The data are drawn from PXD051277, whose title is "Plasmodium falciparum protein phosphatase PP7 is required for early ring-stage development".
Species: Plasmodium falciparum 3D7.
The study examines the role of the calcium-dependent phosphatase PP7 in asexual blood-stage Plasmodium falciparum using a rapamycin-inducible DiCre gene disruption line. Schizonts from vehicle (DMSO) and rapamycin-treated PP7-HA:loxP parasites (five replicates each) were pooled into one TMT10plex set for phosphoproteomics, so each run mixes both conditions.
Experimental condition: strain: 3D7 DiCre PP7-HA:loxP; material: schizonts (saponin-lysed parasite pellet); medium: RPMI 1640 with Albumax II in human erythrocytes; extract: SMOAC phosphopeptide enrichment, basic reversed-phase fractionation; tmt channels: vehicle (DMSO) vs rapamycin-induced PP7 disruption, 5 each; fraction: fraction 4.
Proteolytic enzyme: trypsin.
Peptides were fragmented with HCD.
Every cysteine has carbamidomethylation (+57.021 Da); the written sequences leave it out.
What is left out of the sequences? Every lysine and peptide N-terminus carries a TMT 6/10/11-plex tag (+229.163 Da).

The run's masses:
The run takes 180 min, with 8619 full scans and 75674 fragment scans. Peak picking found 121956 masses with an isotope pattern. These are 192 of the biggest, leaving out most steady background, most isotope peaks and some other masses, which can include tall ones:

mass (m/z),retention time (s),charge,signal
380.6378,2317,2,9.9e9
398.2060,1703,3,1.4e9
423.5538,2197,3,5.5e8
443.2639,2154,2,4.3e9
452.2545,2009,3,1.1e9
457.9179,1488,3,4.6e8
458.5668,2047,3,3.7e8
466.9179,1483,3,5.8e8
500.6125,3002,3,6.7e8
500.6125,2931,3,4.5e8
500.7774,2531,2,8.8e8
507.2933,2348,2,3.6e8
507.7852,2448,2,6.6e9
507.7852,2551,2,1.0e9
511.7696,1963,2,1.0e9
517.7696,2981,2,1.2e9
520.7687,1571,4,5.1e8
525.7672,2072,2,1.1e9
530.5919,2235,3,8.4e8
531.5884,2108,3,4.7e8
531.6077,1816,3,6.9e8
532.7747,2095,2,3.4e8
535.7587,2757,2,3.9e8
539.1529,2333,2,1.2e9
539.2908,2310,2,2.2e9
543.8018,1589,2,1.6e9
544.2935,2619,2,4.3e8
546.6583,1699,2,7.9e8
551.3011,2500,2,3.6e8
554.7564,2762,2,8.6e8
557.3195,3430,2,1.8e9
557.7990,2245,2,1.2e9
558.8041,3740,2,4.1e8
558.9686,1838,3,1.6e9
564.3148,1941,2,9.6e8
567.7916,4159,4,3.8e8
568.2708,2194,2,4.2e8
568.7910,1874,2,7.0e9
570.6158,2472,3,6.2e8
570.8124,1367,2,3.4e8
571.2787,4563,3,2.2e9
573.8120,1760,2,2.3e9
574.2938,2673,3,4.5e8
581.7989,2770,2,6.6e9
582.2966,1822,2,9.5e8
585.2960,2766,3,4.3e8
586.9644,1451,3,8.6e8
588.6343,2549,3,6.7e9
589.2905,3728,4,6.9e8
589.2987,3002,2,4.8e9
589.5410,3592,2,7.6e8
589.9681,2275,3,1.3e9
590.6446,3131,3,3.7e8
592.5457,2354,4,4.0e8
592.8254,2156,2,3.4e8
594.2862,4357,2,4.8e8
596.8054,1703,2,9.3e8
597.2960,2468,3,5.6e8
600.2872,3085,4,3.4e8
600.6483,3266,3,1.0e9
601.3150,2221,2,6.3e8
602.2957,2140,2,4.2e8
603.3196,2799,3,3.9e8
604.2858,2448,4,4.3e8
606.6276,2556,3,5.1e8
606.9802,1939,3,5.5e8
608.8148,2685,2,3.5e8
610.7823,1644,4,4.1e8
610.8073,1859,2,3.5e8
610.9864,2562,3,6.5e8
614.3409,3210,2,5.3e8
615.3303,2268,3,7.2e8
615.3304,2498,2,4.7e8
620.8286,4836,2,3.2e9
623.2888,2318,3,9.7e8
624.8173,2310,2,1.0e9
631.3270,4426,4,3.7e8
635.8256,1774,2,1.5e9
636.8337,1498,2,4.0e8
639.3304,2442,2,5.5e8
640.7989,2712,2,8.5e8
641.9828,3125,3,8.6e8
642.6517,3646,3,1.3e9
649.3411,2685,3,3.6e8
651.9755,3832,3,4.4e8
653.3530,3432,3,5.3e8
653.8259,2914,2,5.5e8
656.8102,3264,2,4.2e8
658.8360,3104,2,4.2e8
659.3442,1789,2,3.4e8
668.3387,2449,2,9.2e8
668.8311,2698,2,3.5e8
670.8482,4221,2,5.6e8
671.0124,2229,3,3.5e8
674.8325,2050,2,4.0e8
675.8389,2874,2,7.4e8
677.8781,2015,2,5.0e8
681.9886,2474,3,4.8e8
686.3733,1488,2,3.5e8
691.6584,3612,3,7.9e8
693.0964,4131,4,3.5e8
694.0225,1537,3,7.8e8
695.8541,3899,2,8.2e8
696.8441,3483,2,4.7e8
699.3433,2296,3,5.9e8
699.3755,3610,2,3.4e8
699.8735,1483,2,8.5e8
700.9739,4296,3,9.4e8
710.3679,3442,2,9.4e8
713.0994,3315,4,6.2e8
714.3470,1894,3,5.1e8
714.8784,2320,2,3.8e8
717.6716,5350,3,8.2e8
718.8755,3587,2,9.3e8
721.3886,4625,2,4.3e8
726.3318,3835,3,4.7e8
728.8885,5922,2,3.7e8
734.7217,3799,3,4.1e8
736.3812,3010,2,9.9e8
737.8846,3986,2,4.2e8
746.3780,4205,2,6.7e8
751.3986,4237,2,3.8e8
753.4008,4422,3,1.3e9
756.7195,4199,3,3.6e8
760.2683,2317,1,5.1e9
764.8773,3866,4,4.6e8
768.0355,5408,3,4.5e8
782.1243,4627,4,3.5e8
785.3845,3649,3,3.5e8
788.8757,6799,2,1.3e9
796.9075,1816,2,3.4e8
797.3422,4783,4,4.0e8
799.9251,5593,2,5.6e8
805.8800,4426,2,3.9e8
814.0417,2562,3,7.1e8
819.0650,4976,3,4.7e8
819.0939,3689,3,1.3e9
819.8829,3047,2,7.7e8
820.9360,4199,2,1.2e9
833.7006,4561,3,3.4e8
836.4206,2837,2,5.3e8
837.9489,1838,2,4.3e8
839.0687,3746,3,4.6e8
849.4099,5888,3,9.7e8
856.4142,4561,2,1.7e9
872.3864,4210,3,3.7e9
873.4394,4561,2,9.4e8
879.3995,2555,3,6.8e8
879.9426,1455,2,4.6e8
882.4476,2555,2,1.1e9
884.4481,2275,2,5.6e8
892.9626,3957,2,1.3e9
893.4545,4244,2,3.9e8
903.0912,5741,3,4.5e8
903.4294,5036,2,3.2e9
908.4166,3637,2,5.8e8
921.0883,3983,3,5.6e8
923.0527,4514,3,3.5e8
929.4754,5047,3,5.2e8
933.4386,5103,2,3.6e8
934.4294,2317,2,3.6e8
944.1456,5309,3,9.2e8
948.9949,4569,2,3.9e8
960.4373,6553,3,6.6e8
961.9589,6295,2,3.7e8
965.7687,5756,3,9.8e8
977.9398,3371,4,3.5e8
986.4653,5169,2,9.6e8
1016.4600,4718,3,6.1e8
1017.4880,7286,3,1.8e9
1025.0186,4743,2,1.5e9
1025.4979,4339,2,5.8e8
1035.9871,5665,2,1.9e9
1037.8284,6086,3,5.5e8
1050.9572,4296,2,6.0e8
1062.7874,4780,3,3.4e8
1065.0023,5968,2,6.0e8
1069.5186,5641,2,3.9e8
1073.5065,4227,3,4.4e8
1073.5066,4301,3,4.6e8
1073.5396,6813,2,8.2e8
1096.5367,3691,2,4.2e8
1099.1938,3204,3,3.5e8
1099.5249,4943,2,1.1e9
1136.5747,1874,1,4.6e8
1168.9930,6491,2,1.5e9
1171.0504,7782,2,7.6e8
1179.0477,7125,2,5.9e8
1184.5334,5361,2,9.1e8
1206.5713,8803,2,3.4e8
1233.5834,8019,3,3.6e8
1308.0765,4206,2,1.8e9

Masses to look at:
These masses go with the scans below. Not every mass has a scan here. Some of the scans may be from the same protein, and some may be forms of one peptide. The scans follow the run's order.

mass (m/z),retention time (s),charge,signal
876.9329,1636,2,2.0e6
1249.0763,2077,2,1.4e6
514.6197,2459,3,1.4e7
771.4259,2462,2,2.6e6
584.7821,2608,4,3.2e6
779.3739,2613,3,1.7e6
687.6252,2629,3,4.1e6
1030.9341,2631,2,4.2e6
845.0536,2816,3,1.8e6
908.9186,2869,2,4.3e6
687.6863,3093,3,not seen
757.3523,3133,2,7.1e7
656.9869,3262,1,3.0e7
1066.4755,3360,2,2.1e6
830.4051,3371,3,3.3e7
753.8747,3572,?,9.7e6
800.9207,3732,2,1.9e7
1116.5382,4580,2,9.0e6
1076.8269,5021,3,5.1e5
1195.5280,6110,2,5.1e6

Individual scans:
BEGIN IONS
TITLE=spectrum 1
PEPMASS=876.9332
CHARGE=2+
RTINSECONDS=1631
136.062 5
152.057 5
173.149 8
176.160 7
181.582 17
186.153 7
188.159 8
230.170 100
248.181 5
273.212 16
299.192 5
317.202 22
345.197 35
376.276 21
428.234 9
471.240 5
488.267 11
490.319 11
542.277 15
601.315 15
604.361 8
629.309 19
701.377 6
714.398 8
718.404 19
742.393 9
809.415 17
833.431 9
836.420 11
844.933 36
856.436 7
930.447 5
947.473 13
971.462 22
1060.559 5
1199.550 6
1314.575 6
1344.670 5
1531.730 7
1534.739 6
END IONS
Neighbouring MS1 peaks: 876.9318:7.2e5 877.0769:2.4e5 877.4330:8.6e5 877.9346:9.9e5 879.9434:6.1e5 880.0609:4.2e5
ID: DM(+15.99)NSINDNNNK 99%
Source protein: VAC14 domain-containing protein, putative (PF3D7_1225700, Q8I5G0)
Explained peaks:
  230.17 tag ion
  317.20 a1
  345.20 b1
  376.28 y1
  428.23 b2-CH4SO
  490.32 y2
  542.28 b3-CH4SO
  604.36 y3
  629.31 b4-CH4SO
  701.38 y4-NH3
  718.40 y4
  742.39 b5-CH4SO
  833.43 y5
  844.93 precursor-CH4SO(2+)
  856.44 b6-CH4SO
  930.45 y6-NH3
  947.47 y6
  971.46 b7-CH4SO
  1060.56 y7
  1199.55 b9-CH4SO
  1344.67 y10-CH4SO

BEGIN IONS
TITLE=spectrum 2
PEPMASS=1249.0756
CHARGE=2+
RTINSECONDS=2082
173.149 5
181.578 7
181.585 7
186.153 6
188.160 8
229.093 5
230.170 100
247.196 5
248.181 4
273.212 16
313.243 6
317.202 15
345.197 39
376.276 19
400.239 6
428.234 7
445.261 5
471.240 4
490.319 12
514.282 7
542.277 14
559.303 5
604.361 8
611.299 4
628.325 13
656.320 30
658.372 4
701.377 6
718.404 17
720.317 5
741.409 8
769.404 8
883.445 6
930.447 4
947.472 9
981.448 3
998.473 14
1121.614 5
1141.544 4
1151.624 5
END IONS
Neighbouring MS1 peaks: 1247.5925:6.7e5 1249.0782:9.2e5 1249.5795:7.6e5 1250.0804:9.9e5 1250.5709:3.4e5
ID: DM(+15.99)NNINDM(+15.99)NNINDNNNK 90%
Source protein: VAC14 domain-containing protein, putative (PF3D7_1225700, Q8I5G0)
Explained peaks:
  230.17 tag ion
  317.20 a1
  345.20 b1
  376.28 y1
  428.23 b2-CH4SO
  490.32 y2
  542.28 b3-CH4SO
  604.36 y3
  656.32 b4-CH4SO
  701.38 y4-NH3
  718.40 y4
  720.32 b4
  769.40 b5-CH4SO
  883.45 b6-CH4SO
  930.45 y6-NH3
  947.47 y6
  998.47 b7-CH4SO

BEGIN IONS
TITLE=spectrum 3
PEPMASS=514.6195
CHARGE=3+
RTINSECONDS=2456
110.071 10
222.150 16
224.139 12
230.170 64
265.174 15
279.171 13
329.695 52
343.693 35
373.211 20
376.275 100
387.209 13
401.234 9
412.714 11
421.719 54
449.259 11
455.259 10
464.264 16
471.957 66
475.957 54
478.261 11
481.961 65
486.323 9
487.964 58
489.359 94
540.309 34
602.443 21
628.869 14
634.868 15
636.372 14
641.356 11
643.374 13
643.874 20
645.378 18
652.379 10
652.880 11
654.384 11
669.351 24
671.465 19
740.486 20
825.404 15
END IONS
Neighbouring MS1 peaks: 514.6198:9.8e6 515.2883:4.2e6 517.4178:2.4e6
ID: GRNESS(+79.97)IIK 95%
Source protein: VAC14 domain-containing protein, putative (PF3D7_1225700, Q8I5G0)
Explained peaks:
  222.15 b2(2+)
  230.17 tag ion
  279.17 b3(2+)
  343.69 b4(2+)
  376.28 y1
  387.21 b5(2+)
  421.72 b6-H3PO4(2+)
  478.26 b7-H3PO4(2+)
  481.96 precursor-H3PO4(3+)
  489.36 y2
  540.31 b3-NH3
  602.44 y3
  669.35 b4-NH3
  671.47 y4-H3PO4

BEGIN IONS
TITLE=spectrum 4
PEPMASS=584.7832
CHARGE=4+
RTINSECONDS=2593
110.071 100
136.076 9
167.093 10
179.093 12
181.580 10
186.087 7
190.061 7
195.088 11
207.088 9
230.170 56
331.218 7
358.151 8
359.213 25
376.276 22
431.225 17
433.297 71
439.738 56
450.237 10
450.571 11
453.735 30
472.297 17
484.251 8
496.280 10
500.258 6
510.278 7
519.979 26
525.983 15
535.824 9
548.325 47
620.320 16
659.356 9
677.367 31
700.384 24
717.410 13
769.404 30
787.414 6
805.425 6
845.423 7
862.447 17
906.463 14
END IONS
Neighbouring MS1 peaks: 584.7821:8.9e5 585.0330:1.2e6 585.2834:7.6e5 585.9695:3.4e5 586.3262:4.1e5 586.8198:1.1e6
ID: EINNS(+79.97)HIYGHGQEDGK 99%
Source protein: VAC14 domain-containing protein, putative (PF3D7_1225700, Q8I5G0)
Explained peaks:
  110.07 imm. H
  136.08 imm. Y
  167.09 internal-GH-CO
  186.09 internal-GQ
  195.09 internal-GH
  230.17 tag ion
  331.22 a1
  358.15 internal-YGH
  359.21 b1
  376.28 y1
  433.30 y2
  453.74 b6-H3PO4(2+)
  472.30 b2
  500.26 y7(2+)
  510.28 b7-H3PO4(2+)
  548.33 y3
  620.32 b9-H3PO4(2+)
  659.36 y4-H2O
  677.37 y4
  700.38 b4
  769.40 b5-H3PO4
  787.41 y5-H2O
  805.43 y5
  845.42 y6-NH3
  862.45 y6
  906.46 b6-H3PO4

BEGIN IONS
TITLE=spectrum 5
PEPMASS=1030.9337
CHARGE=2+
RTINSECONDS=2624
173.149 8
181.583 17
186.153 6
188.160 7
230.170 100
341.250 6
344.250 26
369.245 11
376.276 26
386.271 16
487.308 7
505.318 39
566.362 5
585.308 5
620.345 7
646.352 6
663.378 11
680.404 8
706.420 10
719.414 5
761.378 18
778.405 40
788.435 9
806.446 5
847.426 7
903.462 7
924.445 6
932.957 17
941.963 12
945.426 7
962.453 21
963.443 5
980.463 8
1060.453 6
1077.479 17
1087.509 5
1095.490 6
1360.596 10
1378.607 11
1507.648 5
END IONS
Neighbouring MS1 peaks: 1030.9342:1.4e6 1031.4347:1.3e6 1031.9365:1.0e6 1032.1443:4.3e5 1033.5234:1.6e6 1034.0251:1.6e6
ID: RYNDS(+79.97)DDS(+79.97)VDEK 99%
Source protein: VAC14 domain-containing protein, putative (PF3D7_1225700, Q8I5G0)
Explained peaks:
  230.17 tag ion
  376.28 y1
  386.27 b1
  487.31 y2-H2O
  505.32 y2
  620.35 y3
  646.35 b3-NH3
  663.38 b3
  719.41 y4
  761.38 b4-NH3
  778.41 b4
  788.44 y5-H3PO4
  847.43 b5-H3PO4
  903.46 y6-H3PO4
  962.45 b6-H3PO4
  1077.48 b7-H3PO4

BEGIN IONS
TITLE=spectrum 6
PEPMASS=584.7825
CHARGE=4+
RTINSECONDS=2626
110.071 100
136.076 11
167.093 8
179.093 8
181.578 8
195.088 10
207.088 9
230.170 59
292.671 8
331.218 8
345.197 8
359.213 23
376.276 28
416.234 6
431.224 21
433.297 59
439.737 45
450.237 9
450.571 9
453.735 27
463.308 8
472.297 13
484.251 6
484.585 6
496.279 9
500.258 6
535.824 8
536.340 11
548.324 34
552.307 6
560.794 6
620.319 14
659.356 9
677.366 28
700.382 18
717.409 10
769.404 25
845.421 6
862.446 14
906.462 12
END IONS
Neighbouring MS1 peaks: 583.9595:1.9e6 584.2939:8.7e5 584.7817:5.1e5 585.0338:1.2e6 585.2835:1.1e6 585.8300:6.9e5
The same precursor as scan 4. Shared peaks include scan 4's b2, b4, y1, y2, y3, y4, y6 and y7(2+).
ID: EINNS(+79.97)HIYGHGQEDGK 99%
Source protein: VAC14 domain-containing protein, putative (PF3D7_1225700, Q8I5G0)
Explained peaks:
  110.07 imm. H
  136.08 imm. Y
  167.09 internal-GH-CO
  195.09 internal-GH
  230.17 tag ion
  331.22 a1
  359.21 b1
  376.28 y1
  433.30 y2
  453.74 b6-H3PO4(2+)
  472.30 b2
  500.26 y7(2+)
  548.32 y3
  620.32 b9-H3PO4(2+)
  659.36 y4-H2O
  677.37 y4
  700.38 b4
  769.40 b5-H3PO4
  845.42 y6-NH3
  862.45 y6
  906.46 b6-H3PO4

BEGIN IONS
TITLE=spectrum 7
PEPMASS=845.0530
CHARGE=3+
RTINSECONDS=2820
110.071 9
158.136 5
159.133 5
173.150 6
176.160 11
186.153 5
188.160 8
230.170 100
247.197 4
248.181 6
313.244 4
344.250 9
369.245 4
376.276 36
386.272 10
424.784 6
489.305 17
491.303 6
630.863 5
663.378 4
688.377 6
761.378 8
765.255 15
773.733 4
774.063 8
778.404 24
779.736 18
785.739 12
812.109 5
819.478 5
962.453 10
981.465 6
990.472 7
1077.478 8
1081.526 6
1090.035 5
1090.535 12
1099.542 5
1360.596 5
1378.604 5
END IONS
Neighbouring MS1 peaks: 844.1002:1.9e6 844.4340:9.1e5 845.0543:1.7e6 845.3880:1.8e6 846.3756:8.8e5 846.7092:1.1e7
Against scan 5, this peptide measures about 472.28 Da heavier. Shared peaks include scan 5's b1, b3, b4 and y1.
ID: RYNDS(+79.97)DDS(+79.97)VDEKDK 99%
Source protein: VAC14 domain-containing protein, putative (PF3D7_1225700, Q8I5G0)
Explained peaks:
  230.17 tag ion
  376.28 y1
  386.27 b1
  424.78 y3(2+)
  489.31 y4(2+)
  491.30 y2
  630.86 y7-H3PO4(2+)
  663.38 b3
  688.38 y8-H3PO4(2+)
  761.38 b4-NH3
  778.40 b4
  962.45 b6-H3PO4
  1077.48 b7-H3PO4

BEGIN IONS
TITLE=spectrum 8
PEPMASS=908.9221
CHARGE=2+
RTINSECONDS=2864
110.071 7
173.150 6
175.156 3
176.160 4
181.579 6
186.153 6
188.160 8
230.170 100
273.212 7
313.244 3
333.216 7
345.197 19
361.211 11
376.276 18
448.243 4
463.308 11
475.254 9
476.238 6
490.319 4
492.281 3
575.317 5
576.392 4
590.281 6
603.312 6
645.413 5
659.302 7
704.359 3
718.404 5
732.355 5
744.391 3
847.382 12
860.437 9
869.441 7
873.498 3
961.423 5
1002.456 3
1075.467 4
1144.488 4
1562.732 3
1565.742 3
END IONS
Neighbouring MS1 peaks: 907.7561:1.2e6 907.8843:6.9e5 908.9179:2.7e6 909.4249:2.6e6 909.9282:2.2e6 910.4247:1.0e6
Against scan 1, the neutral mass is about 63.98 Da heavier. The peaks in common include scan 1's b1, y1, y2 and y4.
ID: DMNS(+79.97)INDNNNK 99%
Source protein: VAC14 domain-containing protein, putative (PF3D7_1225700, Q8I5G0)
Explained peaks:
  230.17 tag ion
  345.20 b1
  376.28 y1
  448.24 a2
  476.24 b2
  490.32 y2
  590.28 b3
  659.30 b4-H3PO4
  718.40 y4

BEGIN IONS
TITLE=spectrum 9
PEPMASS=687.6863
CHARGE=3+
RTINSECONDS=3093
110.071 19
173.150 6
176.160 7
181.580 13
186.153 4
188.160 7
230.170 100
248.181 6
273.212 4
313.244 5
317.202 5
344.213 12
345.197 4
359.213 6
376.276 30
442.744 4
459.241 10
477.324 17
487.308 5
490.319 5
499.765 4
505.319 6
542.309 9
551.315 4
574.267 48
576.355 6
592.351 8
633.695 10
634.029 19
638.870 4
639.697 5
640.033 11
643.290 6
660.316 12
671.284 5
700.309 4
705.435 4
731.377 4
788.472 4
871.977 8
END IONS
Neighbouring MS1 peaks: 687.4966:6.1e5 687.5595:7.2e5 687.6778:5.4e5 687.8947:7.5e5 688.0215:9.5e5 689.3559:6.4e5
ID: ESVRNS(+79.97)NIM(+15.99)IDTK 50%; else ES(+79.97)VRNSNIM(+15.99)IDTK 45%
The site of the modification is ambiguous.
Source protein: VAC14 domain-containing protein, putative (PF3D7_1225700, Q8I5G0)
Explained peaks, taking the likeliest candidate:
  230.17 tag ion
  344.21 y4-H2O(2+)
  359.21 b1
  376.28 y1
  442.74 b6-H3PO4(2+)
  477.32 y2
  499.77 b7-H3PO4(2+)
  592.35 y3
  705.44 y4
  788.47 y5-CH4SO

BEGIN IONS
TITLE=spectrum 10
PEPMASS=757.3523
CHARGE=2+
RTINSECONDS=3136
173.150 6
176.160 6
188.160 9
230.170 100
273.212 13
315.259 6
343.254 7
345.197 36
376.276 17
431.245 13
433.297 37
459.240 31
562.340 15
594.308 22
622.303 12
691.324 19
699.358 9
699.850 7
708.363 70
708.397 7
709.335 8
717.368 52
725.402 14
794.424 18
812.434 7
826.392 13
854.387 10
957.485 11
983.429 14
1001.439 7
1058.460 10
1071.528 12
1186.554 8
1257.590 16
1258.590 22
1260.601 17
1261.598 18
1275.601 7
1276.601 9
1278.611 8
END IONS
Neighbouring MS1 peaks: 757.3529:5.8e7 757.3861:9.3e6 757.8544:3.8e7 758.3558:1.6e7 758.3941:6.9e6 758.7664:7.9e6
ID: DNYS(+79.97)YEGK 99%
Source protein: VAC14 domain-containing protein, putative (PF3D7_1225700, Q8I5G0)
Explained peaks:
  230.17 tag ion
  345.20 b1
  376.28 y1
  431.25 a2
  433.30 y2
  459.24 b2
  562.34 y3
  594.31 a3
  622.30 b3
  691.32 b4-H3PO4
  708.36 precursor-H3PO4(2+)
  725.40 y4
  794.42 y5-H3PO4
  854.39 b5-H3PO4
  957.49 y6-H3PO4
  983.43 b6-H3PO4
  1071.53 y7-H3PO4

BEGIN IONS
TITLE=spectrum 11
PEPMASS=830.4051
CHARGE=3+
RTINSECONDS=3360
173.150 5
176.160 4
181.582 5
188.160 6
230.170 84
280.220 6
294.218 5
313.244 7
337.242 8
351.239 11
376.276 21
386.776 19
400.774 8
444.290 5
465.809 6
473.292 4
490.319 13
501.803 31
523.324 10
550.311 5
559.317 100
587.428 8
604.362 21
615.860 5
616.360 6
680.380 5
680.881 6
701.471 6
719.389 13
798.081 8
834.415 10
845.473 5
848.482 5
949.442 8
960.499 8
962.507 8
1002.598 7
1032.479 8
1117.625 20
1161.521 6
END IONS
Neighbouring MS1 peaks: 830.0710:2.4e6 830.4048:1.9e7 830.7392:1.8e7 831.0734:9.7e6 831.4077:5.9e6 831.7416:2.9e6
ID: KNVSDDIET(+79.97)DDDNNK 99%
Source protein: VAC14 domain-containing protein, putative (PF3D7_1225700, Q8I5G0)
Explained peaks:
  230.17 tag ion
  294.22 b1(2+)
  351.24 b2(2+)
  376.28 y1
  400.77 b3(2+)
  444.29 b4(2+)
  473.29 y2-NH3
  490.32 y2
  501.80 b5(2+)
  550.31 b6-H2O(2+)
  559.32 b6(2+)
  587.43 b1
  604.36 y3
  615.86 b7(2+)
  616.36 b7(2+)+i
  680.38 b8(2+)
  680.88 b8(2+)+i
  701.47 b2
  719.39 y4
  834.42 y5
  949.44 y6
  1002.60 b5
  1032.48 y7-H3PO4
  1117.63 b6
  1161.52 y8-H3PO4

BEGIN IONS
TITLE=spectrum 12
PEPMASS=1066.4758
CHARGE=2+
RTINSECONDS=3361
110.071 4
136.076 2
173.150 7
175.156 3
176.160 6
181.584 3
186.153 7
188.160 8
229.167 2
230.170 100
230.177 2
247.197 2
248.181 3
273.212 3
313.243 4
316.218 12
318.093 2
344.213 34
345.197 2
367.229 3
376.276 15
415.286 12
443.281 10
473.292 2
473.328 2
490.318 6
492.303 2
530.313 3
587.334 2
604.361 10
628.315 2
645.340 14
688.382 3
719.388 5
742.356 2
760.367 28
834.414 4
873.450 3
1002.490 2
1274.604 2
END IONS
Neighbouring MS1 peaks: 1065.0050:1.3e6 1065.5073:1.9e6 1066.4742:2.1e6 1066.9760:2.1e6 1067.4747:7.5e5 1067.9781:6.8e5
Relative to scan 11, this peptide measures about 357.26 Da lighter. Shared peaks include that scan's y1, y2, y3, y4 and y5. Moved by the same mass: that scan's b2 to 344.21 (b1 here), b5 to 645.34 (b4 here), b6 to 760.37 (b5 here).
ID: NVSDDIET(+79.97)DDDNNK 99%
Source protein: VAC14 domain-containing protein, putative (PF3D7_1225700, Q8I5G0)
Explained peaks:
  230.17 tag ion
  316.22 a1
  318.09 internal-SDD
  344.21 b1
  376.28 y1
  415.29 a2
  443.28 b2
  473.29 y2-NH3
  490.32 y2
  530.31 b3
  587.33 y3-NH3
  604.36 y3
  628.32 b4-NH3
  645.34 b4
  719.39 y4
  742.36 b5-H2O
  760.37 b5
  834.41 y5
  873.45 b6
  1002.49 b7
  1274.60 y9-H3PO4

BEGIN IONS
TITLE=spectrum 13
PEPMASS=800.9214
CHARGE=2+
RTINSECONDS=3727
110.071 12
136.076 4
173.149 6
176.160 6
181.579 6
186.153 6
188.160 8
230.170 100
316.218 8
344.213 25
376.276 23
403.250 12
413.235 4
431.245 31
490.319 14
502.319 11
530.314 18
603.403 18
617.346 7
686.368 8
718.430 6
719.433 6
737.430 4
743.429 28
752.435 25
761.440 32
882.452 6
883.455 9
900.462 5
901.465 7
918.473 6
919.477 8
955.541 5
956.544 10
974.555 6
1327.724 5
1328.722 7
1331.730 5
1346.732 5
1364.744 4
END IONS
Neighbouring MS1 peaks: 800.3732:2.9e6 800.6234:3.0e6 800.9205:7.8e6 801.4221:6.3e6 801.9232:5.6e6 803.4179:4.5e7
ID: NSVSS(+79.97)VDINK 95%
Source protein: VAC14 domain-containing protein, putative (PF3D7_1225700, Q8I5G0)
Explained peaks:
  230.17 tag ion
  316.22 a1
  344.21 b1
  376.28 y1
  403.25 a2
  413.24 b2-H2O
  431.25 b2
  490.32 y2
  502.32 a3
  530.31 b3
  603.40 y3
  617.35 b4
  686.37 b5-H3PO4
  718.43 y4
  900.46 b7-H3PO4

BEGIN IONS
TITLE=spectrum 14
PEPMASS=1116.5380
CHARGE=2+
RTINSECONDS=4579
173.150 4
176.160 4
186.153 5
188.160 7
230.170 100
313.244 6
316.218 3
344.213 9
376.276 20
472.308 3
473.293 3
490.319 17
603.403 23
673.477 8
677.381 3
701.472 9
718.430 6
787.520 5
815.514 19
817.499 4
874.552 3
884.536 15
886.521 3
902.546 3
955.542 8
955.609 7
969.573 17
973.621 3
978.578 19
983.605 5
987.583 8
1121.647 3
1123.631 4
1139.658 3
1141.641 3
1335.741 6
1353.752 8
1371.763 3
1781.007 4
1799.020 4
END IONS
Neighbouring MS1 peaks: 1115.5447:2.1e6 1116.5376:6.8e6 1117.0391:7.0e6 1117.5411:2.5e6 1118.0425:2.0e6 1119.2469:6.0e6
Relative to scan 13, this peptide measures about 631.23 Da heavier. The peaks in common include that scan's b1, y1, y2, y3 and y4.
ID: NKNS(+79.97)VS(+79.97)S(+79.97)VDINK 85%
Source protein: VAC14 domain-containing protein, putative (PF3D7_1225700, Q8I5G0)
Explained peaks:
  230.17 tag ion
  316.22 a1
  344.21 b1
  376.28 y1
  472.31 y2-H2O
  473.29 y2-NH3
  490.32 y2
  603.40 y3
  673.48 a2
  701.47 b2
  718.43 y4
  787.52 a3
  815.51 b3
  817.50 y5
  884.54 b4-H3PO4
  886.52 y6-H3PO4
  983.61 b5-H3PO4

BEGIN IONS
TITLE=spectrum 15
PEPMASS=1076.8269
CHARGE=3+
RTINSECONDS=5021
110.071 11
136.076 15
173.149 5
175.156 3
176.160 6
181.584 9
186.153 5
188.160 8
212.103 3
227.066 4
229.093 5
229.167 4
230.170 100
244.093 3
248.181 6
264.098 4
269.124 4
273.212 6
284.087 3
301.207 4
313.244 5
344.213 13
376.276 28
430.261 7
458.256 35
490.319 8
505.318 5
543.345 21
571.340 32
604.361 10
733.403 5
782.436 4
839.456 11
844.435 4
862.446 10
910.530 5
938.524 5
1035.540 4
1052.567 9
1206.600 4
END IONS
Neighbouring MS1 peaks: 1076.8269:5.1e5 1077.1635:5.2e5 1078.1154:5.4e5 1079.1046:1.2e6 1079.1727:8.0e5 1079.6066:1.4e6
ID: NNLPNGVNPS(+79.97)EGYNNEMNVEENNK 70%; else NNLPNGVNPSEGY(+79.97)NNEMNVEENNK 25%
The site of the modification is ambiguous.
Source protein: VAC14 domain-containing protein, putative (PF3D7_1225700, Q8I5G0)
Explained peaks, taking the likeliest candidate:
  136.08 imm. Y
  212.10 internal-PN
  229.09 internal-NN
  230.17 tag ion
  244.09 internal-NE
  269.12 internal-PNG
  344.21 b1
  376.28 y1
  430.26 a2
  458.26 b2
  490.32 y2
  543.35 a3
  571.34 b3
  604.36 y3
  733.40 y4
  782.44 b5
  839.46 b6
  844.44 y5-H2O
  862.45 y5
  910.53 a7
  938.52 b7
  1035.54 b8-NH3
  1052.57 b8
  1206.60 y8

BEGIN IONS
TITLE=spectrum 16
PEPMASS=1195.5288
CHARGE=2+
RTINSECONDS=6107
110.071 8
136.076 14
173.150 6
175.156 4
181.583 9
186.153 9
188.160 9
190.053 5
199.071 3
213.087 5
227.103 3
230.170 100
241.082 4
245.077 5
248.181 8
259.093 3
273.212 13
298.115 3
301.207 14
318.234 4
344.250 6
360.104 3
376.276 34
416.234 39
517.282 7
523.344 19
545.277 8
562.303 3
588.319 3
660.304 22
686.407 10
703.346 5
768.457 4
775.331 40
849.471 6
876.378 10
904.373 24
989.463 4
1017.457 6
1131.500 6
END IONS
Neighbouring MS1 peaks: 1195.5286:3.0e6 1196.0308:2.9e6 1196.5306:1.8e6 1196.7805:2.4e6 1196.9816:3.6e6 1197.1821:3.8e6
ID: ADEDDELNNS(+79.97)EYYFK 98%
Source protein: VAC14 domain-containing protein, putative (PF3D7_1225700, Q8I5G0)
Explained peaks:
  136.08 imm. Y
  230.17 tag ion
  245.08 internal-DE
  273.21 a1
  301.21 b1
  360.10 internal-DED
  376.28 y1
  416.23 b2
  517.28 a3
  523.34 y2
  545.28 b3
  660.30 b4
  686.41 y3
  775.33 b5
  849.47 y4
  876.38 a6
  904.37 b6
  989.46 a7
  1017.46 b7
  1131.50 b8

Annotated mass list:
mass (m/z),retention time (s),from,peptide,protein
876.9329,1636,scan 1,DM(+15.99)NSINDNNNK,"VAC14 domain-containing protein, putative (Q8I5G0)"
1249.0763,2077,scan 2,DM(+15.99)NNINDM(+15.99)NNINDNNNK,"VAC14 domain-containing protein, putative (Q8I5G0)"
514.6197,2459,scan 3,GRNESS(+79.97)IIK,"VAC14 domain-containing protein, putative (Q8I5G0)"
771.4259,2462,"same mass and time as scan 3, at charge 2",GRNESS(+79.97)IIK,"VAC14 domain-containing protein, putative (Q8I5G0)"
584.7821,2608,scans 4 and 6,EINNS(+79.97)HIYGHGQEDGK,"VAC14 domain-containing protein, putative (Q8I5G0)"
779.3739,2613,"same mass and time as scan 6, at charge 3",EINNS(+79.97)HIYGHGQEDGK,"VAC14 domain-containing protein, putative (Q8I5G0)"
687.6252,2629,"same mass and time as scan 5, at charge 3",RYNDS(+79.97)DDS(+79.97)VDEK,"VAC14 domain-containing protein, putative (Q8I5G0)"
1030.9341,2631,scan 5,RYNDS(+79.97)DDS(+79.97)VDEK,"VAC14 domain-containing protein, putative (Q8I5G0)"
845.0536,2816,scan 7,RYNDS(+79.97)DDS(+79.97)VDEKDK,"VAC14 domain-containing protein, putative (Q8I5G0)"
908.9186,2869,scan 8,DMNS(+79.97)INDNNNK,"VAC14 domain-containing protein, putative (Q8I5G0)"
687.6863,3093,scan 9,ESVRNS(+79.97)NIM(+15.99)IDTK (site uncertain),"VAC14 domain-containing protein, putative (Q8I5G0)"
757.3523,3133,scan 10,DNYS(+79.97)YEGK,"VAC14 domain-containing protein, putative (Q8I5G0)"
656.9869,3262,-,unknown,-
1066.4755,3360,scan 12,NVSDDIET(+79.97)DDDNNK,"VAC14 domain-containing protein, putative (Q8I5G0)"
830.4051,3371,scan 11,KNVSDDIET(+79.97)DDDNNK,"VAC14 domain-containing protein, putative (Q8I5G0)"
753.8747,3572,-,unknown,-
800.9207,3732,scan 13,NSVSS(+79.97)VDINK,"VAC14 domain-containing protein, putative (Q8I5G0)"
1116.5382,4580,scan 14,NKNS(+79.97)VS(+79.97)S(+79.97)VDINK,"VAC14 domain-containing protein, putative (Q8I5G0)"
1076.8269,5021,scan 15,NNLPNGVNPS(+79.97)EGYNNEMNVEENNK (site uncertain),"VAC14 domain-containing protein, putative (Q8I5G0)"
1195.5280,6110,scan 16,ADEDDELNNS(+79.97)EYYFK,"VAC14 domain-containing protein, putative (Q8I5G0)"

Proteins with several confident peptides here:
- Scans 1, 2, 3, 4, 5, 6, 7, 8, 9, 10, 11, 12, 13, 14, 15 and 16: 14 peptides of VAC14 domain-containing protein, putative (PF3D7_1225700, Q8I5G0). These scans cover residues 98-112, 123-137, 192-220, 259-272, 336-347, 736-759, 782-790, 904-931 and 983-990 of its 1501 residues.